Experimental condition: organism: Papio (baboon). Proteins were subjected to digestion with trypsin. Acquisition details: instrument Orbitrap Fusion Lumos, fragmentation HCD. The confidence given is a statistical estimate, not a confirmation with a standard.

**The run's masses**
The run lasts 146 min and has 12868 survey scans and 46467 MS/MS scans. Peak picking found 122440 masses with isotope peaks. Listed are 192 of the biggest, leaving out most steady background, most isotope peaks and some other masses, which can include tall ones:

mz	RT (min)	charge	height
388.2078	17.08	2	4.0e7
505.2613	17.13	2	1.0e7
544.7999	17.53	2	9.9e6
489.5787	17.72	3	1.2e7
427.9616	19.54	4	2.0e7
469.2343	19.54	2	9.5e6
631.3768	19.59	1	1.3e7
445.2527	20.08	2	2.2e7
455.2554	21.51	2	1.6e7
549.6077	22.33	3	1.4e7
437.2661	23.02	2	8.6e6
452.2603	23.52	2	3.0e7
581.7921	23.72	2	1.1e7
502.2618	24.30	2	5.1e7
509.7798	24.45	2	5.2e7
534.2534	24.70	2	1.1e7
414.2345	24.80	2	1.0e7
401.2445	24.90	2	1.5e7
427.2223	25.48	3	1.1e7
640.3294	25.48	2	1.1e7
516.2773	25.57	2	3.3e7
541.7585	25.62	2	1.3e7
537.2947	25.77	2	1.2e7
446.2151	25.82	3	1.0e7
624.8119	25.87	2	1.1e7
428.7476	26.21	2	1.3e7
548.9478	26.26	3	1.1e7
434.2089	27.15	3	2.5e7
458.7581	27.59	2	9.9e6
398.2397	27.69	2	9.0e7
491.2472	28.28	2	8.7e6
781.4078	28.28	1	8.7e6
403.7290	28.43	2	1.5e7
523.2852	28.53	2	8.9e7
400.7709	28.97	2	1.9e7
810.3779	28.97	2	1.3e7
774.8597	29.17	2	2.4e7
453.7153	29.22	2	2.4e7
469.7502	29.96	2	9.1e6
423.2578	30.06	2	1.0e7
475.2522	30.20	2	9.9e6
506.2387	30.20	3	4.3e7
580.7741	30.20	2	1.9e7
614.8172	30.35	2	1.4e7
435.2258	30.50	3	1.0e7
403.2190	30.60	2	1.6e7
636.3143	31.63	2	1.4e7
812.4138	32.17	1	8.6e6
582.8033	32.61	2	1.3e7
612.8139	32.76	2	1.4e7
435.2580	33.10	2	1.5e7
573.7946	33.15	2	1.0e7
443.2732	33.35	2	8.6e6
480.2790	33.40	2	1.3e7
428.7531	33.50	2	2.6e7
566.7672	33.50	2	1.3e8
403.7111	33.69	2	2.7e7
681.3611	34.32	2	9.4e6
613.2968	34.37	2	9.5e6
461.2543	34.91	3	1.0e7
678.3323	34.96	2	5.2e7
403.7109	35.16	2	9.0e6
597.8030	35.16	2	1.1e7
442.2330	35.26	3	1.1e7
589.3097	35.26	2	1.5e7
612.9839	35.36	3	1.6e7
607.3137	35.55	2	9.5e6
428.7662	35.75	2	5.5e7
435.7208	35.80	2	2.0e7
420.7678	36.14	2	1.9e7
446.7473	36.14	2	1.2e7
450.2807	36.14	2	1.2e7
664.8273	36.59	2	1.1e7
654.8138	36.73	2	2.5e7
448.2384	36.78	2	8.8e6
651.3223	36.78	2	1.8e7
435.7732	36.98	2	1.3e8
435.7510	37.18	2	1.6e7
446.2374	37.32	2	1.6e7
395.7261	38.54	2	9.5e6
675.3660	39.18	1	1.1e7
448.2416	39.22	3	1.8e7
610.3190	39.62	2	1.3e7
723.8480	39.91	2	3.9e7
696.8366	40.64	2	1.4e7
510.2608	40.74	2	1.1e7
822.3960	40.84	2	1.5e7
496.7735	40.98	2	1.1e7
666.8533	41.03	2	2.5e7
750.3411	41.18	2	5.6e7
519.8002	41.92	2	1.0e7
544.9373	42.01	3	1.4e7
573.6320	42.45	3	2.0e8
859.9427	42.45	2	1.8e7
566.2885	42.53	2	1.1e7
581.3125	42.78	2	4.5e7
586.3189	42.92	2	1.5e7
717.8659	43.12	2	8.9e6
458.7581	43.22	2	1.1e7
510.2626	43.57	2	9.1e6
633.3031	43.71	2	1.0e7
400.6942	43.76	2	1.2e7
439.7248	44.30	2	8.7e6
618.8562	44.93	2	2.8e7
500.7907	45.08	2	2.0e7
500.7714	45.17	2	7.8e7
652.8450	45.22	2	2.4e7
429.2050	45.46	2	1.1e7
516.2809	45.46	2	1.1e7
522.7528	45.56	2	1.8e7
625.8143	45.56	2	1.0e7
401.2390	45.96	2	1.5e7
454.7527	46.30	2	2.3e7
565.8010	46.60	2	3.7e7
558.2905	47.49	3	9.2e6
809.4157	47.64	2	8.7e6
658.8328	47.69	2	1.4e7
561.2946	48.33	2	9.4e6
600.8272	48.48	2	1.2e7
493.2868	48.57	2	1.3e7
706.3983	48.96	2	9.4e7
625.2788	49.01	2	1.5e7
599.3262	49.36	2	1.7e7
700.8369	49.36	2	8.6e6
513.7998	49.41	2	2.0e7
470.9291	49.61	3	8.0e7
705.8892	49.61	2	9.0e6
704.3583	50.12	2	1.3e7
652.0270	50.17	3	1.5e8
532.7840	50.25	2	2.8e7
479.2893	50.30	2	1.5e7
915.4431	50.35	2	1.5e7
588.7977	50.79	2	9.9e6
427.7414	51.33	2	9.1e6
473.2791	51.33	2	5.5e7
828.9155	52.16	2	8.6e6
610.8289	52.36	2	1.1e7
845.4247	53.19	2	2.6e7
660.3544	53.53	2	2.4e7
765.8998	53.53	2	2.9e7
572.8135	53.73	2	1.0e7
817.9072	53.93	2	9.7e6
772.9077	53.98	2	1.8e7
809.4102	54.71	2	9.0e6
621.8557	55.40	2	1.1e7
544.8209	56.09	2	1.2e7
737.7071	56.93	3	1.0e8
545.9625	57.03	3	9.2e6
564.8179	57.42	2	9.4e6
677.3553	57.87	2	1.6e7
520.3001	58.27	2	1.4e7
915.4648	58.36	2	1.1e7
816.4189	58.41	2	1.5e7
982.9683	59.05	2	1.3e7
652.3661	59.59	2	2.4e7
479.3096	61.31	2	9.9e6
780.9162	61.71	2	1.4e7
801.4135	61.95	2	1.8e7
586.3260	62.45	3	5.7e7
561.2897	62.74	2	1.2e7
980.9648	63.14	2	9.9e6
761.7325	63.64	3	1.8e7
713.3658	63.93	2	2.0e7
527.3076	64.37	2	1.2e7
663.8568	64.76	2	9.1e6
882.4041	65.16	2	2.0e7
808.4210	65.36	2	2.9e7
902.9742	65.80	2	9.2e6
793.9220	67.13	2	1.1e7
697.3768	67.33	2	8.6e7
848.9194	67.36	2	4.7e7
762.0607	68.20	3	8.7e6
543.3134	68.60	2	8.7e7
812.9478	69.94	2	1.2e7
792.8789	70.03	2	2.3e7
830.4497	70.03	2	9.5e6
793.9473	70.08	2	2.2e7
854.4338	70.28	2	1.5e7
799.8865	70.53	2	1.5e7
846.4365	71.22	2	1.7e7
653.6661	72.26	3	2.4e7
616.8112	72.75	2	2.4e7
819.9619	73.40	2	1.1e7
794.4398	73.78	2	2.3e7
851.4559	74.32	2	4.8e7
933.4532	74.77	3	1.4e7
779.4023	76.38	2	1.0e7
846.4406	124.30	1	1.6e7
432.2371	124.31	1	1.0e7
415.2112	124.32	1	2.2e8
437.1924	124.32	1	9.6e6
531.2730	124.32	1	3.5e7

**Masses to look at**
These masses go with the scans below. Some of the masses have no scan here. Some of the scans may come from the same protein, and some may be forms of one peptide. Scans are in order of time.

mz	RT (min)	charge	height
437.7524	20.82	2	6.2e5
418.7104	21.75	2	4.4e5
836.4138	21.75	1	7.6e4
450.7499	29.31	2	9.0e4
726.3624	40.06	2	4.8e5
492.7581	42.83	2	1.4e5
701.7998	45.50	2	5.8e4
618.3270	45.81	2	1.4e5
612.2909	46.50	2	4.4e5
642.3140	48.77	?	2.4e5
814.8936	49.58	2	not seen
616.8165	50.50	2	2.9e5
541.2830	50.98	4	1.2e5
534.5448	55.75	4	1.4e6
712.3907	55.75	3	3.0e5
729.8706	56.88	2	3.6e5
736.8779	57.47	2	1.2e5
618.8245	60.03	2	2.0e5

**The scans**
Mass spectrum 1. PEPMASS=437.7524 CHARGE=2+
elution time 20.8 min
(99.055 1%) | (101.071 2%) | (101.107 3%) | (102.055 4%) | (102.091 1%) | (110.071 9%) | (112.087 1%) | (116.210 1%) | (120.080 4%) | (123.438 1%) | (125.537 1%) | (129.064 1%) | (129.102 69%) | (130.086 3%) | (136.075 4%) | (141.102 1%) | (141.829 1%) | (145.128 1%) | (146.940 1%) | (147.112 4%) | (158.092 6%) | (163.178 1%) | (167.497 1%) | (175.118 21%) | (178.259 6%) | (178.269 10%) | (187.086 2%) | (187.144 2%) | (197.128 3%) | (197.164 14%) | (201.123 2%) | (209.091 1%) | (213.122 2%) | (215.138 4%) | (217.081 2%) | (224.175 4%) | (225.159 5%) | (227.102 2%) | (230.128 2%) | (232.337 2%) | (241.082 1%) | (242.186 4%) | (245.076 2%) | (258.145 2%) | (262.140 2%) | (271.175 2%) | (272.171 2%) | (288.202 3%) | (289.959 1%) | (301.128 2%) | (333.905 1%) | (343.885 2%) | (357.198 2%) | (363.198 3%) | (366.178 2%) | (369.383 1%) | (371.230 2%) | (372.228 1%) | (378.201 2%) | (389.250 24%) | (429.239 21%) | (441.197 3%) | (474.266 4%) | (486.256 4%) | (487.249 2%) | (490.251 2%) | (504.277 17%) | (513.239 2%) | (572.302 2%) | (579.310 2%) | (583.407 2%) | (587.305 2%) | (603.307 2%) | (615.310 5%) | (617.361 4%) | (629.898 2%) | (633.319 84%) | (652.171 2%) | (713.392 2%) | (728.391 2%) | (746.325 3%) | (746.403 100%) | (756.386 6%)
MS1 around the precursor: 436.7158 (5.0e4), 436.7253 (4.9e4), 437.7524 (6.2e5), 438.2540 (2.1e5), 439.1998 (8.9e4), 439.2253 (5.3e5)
Fragment ions: y1 +R (175.118); y2 +I (288.202); y3 +T (389.250); y4 +D (504.277); y5 +E (633.319); y6 +L (746.403); b2 +KL (242.186); b3 +E (371.230); b4 +D (486.256); b5 +T (587.305); y1-NH3 (158.092); y2-NH3 (271.175); y3-NH3 (372.228); y4-NH3 (487.249); y5-H2O (615.310); y6-H2O (728.391); b2-H2O (224.175); b2-NH3 (225.159); a1 (101.107); precursor-NH3++ (429.239); TI-CO internal (187.144); TI-H2O internal (197.128); TI internal (215.138); DT internal (217.081); ED internal (245.076); imm E (102.055); imm R-NH3 (112.087)
Possible identities:
  KLEDTIR, probability 99%
Protein: Calcium-dependent secretion activator 1 (A0A2I3NBW1, Papio anubis)

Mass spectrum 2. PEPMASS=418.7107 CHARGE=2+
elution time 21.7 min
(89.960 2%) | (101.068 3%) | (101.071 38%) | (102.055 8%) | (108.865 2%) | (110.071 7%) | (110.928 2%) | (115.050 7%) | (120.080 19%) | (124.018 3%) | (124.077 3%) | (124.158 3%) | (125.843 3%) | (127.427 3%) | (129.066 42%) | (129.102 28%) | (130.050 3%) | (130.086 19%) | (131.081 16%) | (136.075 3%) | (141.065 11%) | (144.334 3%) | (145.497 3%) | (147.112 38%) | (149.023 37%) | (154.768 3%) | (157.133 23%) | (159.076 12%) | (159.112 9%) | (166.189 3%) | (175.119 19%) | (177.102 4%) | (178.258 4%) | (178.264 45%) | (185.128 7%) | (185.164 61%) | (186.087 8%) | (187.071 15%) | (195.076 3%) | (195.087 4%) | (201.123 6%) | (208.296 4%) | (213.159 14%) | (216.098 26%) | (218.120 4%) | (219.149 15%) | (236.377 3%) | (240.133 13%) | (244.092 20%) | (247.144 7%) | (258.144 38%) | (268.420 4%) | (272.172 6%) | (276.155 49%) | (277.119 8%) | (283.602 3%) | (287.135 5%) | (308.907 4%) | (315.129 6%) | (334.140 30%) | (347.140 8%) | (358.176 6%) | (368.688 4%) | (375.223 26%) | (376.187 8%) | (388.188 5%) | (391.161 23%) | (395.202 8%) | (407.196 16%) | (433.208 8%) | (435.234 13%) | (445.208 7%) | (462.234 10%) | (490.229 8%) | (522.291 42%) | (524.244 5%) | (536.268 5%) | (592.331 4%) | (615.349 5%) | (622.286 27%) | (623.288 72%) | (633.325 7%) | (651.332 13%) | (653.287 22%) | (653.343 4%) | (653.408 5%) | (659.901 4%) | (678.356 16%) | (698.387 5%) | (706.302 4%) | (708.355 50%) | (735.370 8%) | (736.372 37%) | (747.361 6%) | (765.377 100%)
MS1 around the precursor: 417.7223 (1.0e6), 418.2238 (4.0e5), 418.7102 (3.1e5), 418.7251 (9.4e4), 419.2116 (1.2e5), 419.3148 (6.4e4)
Fragment ions: y1 +K (147.112); y2 +E (276.155); y3 +V (375.223); y4 +F (522.291); y5 +E (651.332); y6 +G (708.355); y7 +G (765.377); b2 +AG (129.066); b3 +G (186.087); b4 +E (315.129); y1-H2O (129.102); y1-NH3 (130.086); y2-H2O (258.144); y5-H2O (633.325); y7-H2O (747.361); a2 (101.071); a4 (287.135); GGE internal (244.092); GEF internal (334.140); EFV-H2O internal (358.176); EFV internal (376.187); GGEF internal (391.161); GEFV internal (433.208); imm E (102.055); imm F (120.080)
Possible identities:
  AGGEFVEK, probability 99%
Protein: Hydroxyacyl-coenzyme A dehydrogenase, mitochondrial (HADH, A0A096N3L0, Papio anubis)

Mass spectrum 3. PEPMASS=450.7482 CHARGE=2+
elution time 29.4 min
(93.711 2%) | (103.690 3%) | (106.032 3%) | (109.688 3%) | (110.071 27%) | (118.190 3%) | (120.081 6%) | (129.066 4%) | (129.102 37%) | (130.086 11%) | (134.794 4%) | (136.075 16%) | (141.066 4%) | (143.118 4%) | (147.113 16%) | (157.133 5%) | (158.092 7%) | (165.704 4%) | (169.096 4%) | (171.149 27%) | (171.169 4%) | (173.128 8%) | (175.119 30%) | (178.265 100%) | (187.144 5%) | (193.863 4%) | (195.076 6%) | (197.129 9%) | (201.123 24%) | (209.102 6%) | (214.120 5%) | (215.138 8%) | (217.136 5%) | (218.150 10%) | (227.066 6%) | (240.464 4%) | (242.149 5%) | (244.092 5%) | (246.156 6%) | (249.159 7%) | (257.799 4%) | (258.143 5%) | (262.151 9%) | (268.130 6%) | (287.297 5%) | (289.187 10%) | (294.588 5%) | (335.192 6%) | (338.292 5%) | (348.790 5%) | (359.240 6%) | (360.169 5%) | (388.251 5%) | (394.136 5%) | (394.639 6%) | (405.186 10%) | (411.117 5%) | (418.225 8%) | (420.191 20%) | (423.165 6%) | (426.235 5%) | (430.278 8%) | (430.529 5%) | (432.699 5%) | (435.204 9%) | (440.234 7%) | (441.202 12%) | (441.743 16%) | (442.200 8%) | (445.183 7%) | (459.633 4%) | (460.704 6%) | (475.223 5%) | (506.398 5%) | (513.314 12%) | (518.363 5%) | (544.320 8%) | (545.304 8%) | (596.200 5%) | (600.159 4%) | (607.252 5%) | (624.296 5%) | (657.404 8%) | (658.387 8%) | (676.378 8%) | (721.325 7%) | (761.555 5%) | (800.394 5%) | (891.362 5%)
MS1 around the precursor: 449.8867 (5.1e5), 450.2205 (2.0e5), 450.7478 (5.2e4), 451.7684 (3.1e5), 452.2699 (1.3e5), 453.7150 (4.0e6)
Fragment ions: y1 +R (175.119); y2 +A (246.156); y3 +I (359.240); y4 +A (430.278); y5 +N (544.320); y6 +L (657.404); b2 +QD (244.092); y1-NH3 (158.092); b2-NH3 (227.066); precursor-H2O++ (441.743)
Possible identities:
  QDLNAIAR, probability 90%
Protein: COP9 signalosome subunit 7A (COPS7A, A0A096N053, Papio anubis)

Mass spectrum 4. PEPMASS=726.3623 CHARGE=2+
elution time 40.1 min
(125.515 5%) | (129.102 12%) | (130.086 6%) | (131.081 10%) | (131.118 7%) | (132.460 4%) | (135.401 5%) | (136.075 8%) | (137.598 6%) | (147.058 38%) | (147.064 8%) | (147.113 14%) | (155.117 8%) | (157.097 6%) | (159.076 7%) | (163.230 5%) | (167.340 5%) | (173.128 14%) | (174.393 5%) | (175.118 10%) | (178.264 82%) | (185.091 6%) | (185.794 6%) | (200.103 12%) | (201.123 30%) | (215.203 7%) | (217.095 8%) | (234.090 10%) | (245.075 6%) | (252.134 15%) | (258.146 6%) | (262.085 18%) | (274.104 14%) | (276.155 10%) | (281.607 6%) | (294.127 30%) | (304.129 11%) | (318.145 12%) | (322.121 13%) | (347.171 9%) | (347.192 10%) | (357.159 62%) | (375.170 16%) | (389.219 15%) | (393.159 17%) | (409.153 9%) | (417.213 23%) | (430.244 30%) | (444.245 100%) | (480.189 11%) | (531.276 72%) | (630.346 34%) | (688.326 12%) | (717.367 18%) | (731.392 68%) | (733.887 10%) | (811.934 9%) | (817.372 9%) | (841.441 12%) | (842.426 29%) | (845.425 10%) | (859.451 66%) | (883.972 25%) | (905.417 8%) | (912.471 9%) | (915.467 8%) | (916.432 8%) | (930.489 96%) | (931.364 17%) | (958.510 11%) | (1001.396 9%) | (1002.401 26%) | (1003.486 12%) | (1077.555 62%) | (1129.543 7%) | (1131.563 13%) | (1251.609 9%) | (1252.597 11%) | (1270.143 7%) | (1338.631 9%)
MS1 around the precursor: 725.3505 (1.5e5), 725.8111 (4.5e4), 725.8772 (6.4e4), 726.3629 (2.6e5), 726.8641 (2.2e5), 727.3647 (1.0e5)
Fragment ions: none made
Possible identities: none found

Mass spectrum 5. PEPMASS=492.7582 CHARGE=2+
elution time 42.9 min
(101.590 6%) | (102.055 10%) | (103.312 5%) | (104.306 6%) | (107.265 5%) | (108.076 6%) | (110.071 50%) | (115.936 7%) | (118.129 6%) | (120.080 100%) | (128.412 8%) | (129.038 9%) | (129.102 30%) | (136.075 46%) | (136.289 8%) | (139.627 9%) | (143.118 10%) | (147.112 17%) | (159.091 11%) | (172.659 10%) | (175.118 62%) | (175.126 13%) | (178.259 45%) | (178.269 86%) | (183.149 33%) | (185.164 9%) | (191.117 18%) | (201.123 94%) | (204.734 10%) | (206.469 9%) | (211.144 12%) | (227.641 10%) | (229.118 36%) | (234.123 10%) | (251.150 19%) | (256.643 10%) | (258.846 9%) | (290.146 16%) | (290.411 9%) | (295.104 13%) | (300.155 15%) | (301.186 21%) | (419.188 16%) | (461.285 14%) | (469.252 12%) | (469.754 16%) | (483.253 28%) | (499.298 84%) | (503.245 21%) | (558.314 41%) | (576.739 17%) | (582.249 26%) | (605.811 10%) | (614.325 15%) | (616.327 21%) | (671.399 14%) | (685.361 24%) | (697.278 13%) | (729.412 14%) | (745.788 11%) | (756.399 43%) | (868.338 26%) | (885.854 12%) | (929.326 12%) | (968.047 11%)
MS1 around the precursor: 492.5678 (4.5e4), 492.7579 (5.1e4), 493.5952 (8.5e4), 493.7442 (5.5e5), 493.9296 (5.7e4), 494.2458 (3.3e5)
Fragment ions: y1 +R (175.118); y4 +PLN (499.298); y5 +D (614.325); y6 +A (685.361); y7 +A (756.399); b2 +DL (229.118); b3 +A (300.155); a2 (201.123)
Possible identities:
  DLAADPLNR, probability 99%
Protein: Armadillo repeat-containing protein 1 (ARMC1, A0A2I3LNK3, Papio anubis)

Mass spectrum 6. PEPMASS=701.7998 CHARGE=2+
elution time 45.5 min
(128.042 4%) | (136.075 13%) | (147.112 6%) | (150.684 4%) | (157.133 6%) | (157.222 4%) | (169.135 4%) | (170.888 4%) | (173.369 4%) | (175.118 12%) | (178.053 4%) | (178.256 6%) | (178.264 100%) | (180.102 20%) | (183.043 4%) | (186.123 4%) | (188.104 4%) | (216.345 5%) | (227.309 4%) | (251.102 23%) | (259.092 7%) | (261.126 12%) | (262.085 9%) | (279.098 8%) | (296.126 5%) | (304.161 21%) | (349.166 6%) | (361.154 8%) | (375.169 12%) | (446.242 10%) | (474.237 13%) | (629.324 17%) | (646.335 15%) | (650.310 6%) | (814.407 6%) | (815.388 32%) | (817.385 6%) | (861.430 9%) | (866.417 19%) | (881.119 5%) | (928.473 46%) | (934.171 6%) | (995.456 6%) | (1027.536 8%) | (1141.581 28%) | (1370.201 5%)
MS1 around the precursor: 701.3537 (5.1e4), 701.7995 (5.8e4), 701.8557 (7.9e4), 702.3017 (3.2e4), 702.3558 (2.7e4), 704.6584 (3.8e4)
Fragment ions: y1 +R (175.118); y2 +C(+71.04) (349.166); y5 +PSI (646.335); y7 +YG (866.417); y8 +E (995.456); b2 +DY (279.098); a2 (251.102); imm Y (136.075)
Possible identities:
  DYEEYGPSIC(+71.04)R, probability 75%
  something unlisted, probability 25%
Protein: Actin related protein 3B (A0A2I3M7K2, Papio anubis), if the peptide is right

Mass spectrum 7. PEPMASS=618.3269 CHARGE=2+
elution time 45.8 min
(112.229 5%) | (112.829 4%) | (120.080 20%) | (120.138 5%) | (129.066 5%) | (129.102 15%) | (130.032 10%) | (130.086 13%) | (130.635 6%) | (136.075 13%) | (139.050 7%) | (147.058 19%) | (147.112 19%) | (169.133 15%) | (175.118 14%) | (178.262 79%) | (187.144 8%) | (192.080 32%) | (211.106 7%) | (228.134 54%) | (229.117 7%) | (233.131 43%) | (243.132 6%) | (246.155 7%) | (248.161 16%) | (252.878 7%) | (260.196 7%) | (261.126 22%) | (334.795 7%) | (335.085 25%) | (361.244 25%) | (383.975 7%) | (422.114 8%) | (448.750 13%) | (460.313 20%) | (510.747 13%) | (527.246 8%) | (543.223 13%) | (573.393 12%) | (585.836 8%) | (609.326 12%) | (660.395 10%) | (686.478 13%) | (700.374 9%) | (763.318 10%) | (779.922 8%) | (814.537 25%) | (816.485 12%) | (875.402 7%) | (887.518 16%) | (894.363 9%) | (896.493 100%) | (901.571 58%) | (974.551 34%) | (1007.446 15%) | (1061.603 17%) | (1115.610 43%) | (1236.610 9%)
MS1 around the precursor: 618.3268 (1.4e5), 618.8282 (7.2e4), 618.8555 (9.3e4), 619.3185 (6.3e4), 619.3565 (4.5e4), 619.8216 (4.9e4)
Fragment ions: y1 +K (147.112); y2 +T (248.161); y3 +L (361.244); y4 +V (460.313); y5 +I (573.393); y6 +I (686.478); y8 +GA (814.537); y9 +S (901.571); y10 +C(+57.02) (1061.603); b2 +C(+71.04)C(+57.02) (335.085); b3 +S (422.114); b8 (875.402); y1-H2O (129.102); y1-NH3 (130.086); a1 (147.058); precursor-H2O++ (609.326)
Possible identities:
  C(+71.04)C(+57.02)SGAIIVLTK, probability 90%
Protein: a variant or close relative of Pyruvate kinase (PKM, A0A096NMM2, Papio anubis)

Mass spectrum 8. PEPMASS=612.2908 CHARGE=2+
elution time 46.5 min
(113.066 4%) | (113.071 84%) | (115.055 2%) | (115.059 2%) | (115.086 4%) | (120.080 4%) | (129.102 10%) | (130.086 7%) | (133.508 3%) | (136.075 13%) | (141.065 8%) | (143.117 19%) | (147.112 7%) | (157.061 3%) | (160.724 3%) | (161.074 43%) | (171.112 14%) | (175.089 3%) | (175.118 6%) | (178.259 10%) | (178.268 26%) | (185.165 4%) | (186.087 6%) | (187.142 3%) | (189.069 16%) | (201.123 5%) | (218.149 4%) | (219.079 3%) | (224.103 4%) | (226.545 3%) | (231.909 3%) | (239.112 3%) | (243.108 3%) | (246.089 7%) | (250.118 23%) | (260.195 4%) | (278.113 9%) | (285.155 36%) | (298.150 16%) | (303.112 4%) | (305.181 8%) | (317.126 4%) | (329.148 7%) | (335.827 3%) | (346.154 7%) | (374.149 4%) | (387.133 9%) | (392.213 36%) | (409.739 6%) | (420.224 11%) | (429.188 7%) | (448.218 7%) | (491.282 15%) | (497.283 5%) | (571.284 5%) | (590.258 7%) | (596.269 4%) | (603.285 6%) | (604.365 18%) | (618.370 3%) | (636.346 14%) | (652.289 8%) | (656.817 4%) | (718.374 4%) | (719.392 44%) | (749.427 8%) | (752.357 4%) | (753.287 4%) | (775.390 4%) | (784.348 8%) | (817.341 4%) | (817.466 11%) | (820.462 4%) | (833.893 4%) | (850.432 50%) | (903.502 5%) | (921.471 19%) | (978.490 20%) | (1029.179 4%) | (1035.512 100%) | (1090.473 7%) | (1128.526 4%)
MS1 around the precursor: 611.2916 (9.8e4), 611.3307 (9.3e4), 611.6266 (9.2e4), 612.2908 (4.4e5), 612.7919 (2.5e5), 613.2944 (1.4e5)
Fragment ions: y1 +K (147.112); y2 +A (218.149); y3 +S (305.181); y4 +S (392.213); y5 +V (491.282); y6 +L (604.365); y7 +D (719.392); y8 +M (850.432); y9 +A (921.471); y10 +G (978.490); y11 +G (1035.512); b2 +GM (189.069); b3 +G (246.089); b4 +G (303.112); b5 +A (374.149); y1-H2O (129.102); y1-NH3 (130.086); y2-NH3 (201.123); a2 (161.074); a5 (346.154); precursor-H2O++ (603.285); GGA internal (186.087); MGGA internal (317.126)
Possible identities:
  GMGGAMDLVSSAK, probability 99%
Protein: Succinyl-CoA:3-ketoacid-coenzyme A transferase (A0A096MW68, Papio anubis)

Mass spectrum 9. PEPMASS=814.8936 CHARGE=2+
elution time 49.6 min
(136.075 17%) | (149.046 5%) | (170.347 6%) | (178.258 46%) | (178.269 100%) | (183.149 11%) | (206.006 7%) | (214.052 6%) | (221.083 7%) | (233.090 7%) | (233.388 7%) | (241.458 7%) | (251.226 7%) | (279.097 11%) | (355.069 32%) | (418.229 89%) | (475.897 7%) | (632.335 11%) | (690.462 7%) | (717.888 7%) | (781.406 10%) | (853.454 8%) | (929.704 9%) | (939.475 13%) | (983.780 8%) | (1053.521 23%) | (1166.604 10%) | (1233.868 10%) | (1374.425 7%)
Fragment ions: y4 (418.229); y7 +SYI (781.406); y9 +SA (939.475); y10 +N (1053.521); y11 +I (1166.604); y12++ +P (632.335); b2 +YD (279.097); imm Y (136.075)
Possible identities:
  YDSPINSASYIPSSK, probability 99%
Protein: Actin binding LIM protein 1 (ABLIM1, A0A2I3MWC3, Papio anubis)

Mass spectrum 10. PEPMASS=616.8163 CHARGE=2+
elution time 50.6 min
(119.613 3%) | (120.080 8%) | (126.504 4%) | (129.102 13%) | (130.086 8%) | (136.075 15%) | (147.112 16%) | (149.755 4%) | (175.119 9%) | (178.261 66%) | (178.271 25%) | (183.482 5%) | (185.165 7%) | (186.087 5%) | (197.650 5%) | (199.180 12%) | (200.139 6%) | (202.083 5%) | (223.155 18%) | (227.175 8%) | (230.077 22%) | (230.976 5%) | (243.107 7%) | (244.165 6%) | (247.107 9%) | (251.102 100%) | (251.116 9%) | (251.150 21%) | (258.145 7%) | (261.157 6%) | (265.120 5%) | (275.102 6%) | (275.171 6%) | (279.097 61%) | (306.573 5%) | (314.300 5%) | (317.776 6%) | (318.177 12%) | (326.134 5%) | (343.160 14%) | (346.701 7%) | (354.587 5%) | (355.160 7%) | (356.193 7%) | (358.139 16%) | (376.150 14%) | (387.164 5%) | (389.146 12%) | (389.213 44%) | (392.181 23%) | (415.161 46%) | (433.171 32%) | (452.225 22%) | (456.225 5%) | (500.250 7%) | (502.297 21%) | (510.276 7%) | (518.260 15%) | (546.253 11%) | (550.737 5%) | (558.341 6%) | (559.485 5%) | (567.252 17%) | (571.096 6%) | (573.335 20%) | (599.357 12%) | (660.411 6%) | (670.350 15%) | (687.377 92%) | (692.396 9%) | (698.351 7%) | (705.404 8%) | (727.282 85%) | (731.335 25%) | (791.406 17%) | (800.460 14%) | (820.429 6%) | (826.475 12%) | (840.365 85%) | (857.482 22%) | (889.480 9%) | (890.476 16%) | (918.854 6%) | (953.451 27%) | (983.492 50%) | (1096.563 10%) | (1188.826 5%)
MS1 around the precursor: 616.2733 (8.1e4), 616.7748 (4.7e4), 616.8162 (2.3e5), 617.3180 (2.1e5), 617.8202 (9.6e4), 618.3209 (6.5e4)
Fragment ions: y1 +K (147.112); y2 +Q (275.171); y3 +N (389.213); y4 +I (502.297); y5 +A (573.335); y6 +N (687.377); y7 +I (800.460); y8 +G (857.482); b2 +(-17.03)-QY (275.102); b3 +T (376.150); b4 +G (433.171); b5 +I (546.253); b7 +NA (731.335); y1-H2O (129.102); y1-NH3 (130.086); y2-NH3 (258.145); y6-NH3 (670.350); b3-H2O (358.139); b4-H2O (415.161); a2 (247.107); a5 (518.260); INQ internal (356.193); imm Y (136.075)
Possible identities:
  (-17.03)-QYTGINAINQK, probability 99%
Protein: Actin related protein 3B (A0A2I3M7K2, Papio anubis)

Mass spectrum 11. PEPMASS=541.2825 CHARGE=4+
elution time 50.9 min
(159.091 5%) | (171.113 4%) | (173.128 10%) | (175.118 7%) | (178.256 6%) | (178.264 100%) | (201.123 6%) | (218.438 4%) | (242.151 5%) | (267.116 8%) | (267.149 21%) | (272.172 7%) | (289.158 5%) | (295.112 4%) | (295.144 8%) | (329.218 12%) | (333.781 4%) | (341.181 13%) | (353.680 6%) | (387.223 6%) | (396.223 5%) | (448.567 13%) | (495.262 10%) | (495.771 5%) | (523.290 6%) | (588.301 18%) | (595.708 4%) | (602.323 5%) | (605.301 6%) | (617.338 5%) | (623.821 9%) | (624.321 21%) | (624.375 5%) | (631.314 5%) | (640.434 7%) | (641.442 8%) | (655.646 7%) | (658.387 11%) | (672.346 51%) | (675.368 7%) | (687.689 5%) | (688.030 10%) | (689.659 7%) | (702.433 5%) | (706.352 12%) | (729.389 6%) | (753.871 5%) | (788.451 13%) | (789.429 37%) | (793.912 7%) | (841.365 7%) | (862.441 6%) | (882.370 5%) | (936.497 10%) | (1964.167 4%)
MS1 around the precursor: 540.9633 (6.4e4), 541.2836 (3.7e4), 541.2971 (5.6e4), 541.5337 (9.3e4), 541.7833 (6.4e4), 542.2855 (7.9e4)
Fragment ions: y1 +R (175.118); y5 (617.338); y6++ +R (387.223); y8++ +SE (495.262); y9++ +W (588.301); y10++ +A (623.821); y11++ +P (672.346); y11+++ (448.567); y17+++ (687.689); b5++ (289.158); b6 +E (706.352); b6++ (353.680); a2 (171.113); PLQHE internal (605.301); imm W (159.091)
Possible identities:
  TPLQHELPAWSERPPTFR, probability 99%
Protein: 5'-nucleotidase domain containing 3 (NT5DC3, A0A096MU00, Papio anubis)

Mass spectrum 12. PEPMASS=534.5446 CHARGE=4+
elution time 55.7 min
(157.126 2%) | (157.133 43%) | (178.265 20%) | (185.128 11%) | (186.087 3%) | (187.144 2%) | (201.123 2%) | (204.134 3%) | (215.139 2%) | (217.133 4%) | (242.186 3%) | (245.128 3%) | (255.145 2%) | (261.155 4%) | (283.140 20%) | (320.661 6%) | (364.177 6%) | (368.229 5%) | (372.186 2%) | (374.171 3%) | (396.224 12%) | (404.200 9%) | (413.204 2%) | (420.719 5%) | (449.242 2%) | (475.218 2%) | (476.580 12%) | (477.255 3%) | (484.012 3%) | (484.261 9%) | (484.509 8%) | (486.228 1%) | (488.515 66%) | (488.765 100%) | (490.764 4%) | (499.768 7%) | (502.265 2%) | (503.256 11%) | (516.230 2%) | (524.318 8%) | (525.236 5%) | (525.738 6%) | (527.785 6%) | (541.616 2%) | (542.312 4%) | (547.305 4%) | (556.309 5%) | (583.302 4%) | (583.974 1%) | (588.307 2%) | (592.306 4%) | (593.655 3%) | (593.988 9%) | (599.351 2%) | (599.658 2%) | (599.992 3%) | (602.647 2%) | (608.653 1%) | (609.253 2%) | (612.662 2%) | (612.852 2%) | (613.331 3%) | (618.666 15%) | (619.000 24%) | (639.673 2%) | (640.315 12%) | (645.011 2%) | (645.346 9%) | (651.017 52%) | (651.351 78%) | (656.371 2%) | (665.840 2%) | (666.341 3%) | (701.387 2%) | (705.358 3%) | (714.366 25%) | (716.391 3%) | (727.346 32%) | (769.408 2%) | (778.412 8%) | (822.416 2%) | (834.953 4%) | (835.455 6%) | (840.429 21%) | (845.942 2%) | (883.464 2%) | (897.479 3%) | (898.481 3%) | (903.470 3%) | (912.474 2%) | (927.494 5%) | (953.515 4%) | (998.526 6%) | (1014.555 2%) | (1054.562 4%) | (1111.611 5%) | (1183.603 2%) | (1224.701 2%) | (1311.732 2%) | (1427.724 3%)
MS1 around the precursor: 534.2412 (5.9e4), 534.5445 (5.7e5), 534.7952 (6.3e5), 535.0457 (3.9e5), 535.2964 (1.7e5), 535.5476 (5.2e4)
Fragment ions: none made
Possible identities: no confident match

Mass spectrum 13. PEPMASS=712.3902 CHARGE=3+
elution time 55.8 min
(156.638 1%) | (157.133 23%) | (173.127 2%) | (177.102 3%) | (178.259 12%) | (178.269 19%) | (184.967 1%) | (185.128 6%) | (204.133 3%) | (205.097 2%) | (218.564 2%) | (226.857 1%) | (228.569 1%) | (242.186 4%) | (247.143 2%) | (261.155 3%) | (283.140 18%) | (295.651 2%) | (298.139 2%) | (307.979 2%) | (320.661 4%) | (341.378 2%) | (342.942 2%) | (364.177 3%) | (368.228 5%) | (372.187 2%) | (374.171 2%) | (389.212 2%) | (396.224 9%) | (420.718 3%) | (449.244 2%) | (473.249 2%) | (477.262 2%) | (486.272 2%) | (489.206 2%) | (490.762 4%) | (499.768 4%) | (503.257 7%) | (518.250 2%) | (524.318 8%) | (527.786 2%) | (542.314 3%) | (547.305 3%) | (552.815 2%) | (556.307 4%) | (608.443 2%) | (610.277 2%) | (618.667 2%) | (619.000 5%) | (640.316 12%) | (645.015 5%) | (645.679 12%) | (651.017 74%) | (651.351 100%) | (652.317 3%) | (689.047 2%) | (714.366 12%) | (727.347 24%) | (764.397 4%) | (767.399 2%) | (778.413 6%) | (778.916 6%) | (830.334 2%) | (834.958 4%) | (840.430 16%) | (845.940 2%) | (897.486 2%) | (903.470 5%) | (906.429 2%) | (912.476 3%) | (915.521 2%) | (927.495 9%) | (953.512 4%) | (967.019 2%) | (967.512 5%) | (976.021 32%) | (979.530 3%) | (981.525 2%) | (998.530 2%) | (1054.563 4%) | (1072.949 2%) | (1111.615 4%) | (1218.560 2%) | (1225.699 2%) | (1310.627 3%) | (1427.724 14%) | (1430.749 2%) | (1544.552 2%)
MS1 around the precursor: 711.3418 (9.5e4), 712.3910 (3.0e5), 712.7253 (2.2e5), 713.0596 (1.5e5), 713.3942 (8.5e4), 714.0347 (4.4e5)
Fragment ions: none made
Possible identities: none found

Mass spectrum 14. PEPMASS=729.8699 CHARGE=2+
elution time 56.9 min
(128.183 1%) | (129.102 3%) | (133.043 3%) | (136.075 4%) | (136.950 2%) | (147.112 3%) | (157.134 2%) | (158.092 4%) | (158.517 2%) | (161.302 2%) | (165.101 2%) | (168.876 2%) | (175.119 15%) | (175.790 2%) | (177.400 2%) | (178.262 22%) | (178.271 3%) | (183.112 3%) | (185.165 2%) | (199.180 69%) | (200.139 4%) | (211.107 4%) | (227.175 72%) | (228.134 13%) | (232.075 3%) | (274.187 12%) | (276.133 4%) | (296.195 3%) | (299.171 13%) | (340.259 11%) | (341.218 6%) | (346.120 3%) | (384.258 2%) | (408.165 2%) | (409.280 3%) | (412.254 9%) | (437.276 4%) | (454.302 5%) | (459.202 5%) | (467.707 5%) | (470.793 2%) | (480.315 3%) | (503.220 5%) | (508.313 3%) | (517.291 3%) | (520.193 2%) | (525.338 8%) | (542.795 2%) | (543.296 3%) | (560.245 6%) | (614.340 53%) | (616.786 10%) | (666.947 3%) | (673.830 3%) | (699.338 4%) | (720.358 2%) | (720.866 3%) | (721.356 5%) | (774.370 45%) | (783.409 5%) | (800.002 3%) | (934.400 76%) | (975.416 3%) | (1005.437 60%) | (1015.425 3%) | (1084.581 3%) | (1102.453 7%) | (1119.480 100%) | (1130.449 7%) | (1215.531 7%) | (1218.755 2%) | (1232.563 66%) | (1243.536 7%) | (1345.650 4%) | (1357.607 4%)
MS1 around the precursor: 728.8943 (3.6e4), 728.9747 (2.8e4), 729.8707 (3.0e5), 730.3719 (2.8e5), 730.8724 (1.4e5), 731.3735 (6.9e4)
Fragment ions: y1 +R (175.119); y2 +V (274.187); y4 +GW (517.291); y5 +P (614.340); y6 +C(+57.02) (774.370); y7 +C(+57.02) (934.400); y7++ (467.707); y8 +A (1005.437); y8++ (503.220); y9 +N (1119.480); y9++ (560.245); y10 +L (1232.563); y10++ (616.786); y11 +L (1345.650); b2 +IL (227.175); b3 +L (340.259); b4 +N (454.302); b5 +A (525.338); y1-NH3 (158.092); y9-NH3 (1102.453); y10-NH3 (1215.531); b4-NH3 (437.276); b5-NH3 (508.313); a2 (199.180); precursor-H2O++ (720.866); precursor-NH3++ (721.356); LN-CO internal (200.139); LN internal (228.134); AC(+57.02) internal (232.075); LNA internal (299.171); LLN internal (341.218); NAC(+57.02) internal (346.120); LLNA internal (412.254); LNAC(+57.02) internal (459.202); imm C(cam) (133.043)
Possible identities:
  ILLNAC(+57.02)C(+57.02)PGWVR, probability 99%
Protein: Carbonyl reductase [NADPH] 1 (CBR1, A0A8I5MZG4, Papio anubis)

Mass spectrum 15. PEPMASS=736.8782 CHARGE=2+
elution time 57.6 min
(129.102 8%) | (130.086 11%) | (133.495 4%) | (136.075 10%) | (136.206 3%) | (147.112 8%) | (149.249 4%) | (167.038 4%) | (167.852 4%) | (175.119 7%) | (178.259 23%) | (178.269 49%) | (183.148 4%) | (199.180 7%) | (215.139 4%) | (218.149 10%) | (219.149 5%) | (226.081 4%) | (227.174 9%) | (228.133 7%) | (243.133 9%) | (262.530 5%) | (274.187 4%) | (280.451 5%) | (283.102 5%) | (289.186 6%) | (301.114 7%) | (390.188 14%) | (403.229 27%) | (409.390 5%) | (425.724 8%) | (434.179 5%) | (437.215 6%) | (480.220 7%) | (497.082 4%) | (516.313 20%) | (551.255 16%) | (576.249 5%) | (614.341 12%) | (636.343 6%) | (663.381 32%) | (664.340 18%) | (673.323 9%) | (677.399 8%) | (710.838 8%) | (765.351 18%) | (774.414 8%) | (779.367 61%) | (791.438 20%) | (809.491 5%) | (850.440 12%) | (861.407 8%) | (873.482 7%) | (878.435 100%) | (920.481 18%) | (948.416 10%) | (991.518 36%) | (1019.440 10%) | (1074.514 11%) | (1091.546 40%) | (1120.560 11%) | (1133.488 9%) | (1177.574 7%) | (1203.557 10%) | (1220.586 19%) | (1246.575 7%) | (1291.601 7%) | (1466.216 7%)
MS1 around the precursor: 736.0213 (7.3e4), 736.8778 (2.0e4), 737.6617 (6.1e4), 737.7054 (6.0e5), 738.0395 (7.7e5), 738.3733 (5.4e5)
Fragment ions: y1 +R (175.119); y2 +V (274.187); y5 +PGW (614.341); y7 +C(+71.04)C(+57.02) (948.416); y8 +A (1019.440); y9 +N (1133.488); y10 +L (1246.575); b2 +IL (227.174); a2 (199.180)
Possible identities:
  ILLNAC(+71.04)C(+57.02)PGWVR, probability 40%
  something unlisted, probability 60%
Protein: Carbonyl reductase [NADPH] 1 (CBR1, A0A8I5MZG4, Papio anubis), if the peptide is right

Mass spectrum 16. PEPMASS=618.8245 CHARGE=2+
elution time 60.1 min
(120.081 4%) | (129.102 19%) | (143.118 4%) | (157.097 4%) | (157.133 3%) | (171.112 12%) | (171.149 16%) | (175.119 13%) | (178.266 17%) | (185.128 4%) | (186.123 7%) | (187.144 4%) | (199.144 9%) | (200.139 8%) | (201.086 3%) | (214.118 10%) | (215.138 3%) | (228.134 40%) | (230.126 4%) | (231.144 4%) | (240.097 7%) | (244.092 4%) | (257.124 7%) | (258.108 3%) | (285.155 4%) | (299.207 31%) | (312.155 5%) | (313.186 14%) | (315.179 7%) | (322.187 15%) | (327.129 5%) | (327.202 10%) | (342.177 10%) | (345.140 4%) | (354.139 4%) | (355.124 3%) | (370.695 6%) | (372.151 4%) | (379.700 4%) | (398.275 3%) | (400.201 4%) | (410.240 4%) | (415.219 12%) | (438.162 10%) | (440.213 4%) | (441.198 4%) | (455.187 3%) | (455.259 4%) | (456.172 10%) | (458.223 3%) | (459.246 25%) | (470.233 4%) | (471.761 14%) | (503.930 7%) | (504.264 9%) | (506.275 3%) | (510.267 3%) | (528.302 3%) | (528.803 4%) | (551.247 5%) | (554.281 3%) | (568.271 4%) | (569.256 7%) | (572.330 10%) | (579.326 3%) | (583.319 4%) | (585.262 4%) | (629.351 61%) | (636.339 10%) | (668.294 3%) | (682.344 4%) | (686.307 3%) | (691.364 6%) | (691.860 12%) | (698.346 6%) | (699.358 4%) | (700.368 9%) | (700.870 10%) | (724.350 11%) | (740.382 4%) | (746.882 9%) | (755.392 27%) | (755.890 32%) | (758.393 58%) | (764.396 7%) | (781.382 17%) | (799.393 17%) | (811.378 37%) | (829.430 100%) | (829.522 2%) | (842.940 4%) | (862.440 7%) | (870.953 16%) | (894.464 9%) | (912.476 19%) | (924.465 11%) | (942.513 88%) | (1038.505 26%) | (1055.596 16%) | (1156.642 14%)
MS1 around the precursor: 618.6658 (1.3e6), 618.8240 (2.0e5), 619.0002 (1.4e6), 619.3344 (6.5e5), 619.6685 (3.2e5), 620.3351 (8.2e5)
Fragment ions: y1 +R (175.119); y4 +MSL (506.275); y6 +SM (724.350); y7 +S (811.378); y8 +I (924.465); y9 +N (1038.505); b2 +VV (199.144); b3 +N (313.186); a2 (171.149)
Possible identities:
  VVNISSMMSLR, probability 90%
Protein: Carbonyl reductase [NADPH] 1 (CBR1, A0A8I5MZG4, Papio anubis)
Apparently also in the isolation window: IGGVQQDTILAEGLHFR/3 at m/z 618.67, with b2 (171.112); b3 (228.134); y2 (322.187); b4 (327.202); b5 (455.259); y3 (459.246); y4 (572.330); b6 (583.319); y5 (629.351); b7 (698.346); y6 (758.393); b8 (799.393); y7 (829.430); b9 (912.476); y8 (942.513); y9 (1055.596); y10 (1156.642)

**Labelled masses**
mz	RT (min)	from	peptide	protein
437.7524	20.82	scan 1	KLEDTIR	Calcium-dependent secretion activator 1 (A0A2I3NBW1)
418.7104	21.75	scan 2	AGGEFVEK	HADH
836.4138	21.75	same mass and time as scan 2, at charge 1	AGGEFVEK	HADH
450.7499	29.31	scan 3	QDLNAIAR	COPS7A
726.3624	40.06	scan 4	unknown	-
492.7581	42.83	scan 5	DLAADPLNR	ARMC1
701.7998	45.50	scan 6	DYEEYGPSIC(+71.04)R (uncertain)	Actin related protein 3B (A0A2I3M7K2), if the peptide is right
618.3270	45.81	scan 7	C(+71.04)C(+57.02)SGAIIVLTK	a variant or close relative of PKM
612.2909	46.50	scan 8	GMGGAMDLVSSAK	Succinyl-CoA:3-ketoacid-coenzyme A transferase (A0A096MW68)
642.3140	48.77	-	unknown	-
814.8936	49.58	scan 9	YDSPINSASYIPSSK	ABLIM1
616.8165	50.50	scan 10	(-17.03)-QYTGINAINQK	Actin related protein 3B (A0A2I3M7K2)
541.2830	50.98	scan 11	TPLQHELPAWSERPPTFR	NT5DC3
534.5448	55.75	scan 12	unknown	-
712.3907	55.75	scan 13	unknown	-
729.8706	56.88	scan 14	ILLNAC(+57.02)C(+57.02)PGWVR	CBR1
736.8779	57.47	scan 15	ILLNAC(+71.04)C(+57.02)PGWVR (only a guess)	CBR1, if the peptide is right
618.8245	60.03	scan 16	VVNISSMMSLR	CBR1

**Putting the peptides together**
- Scans 14 and 16: 2 peptides of Carbonyl reductase [NADPH] 1 (CBR1, A0A8I5MZG4, Papio anubis). These scans cover residues 268-278 and 354-365 of its 410 residues. Scan 15 may belong here too.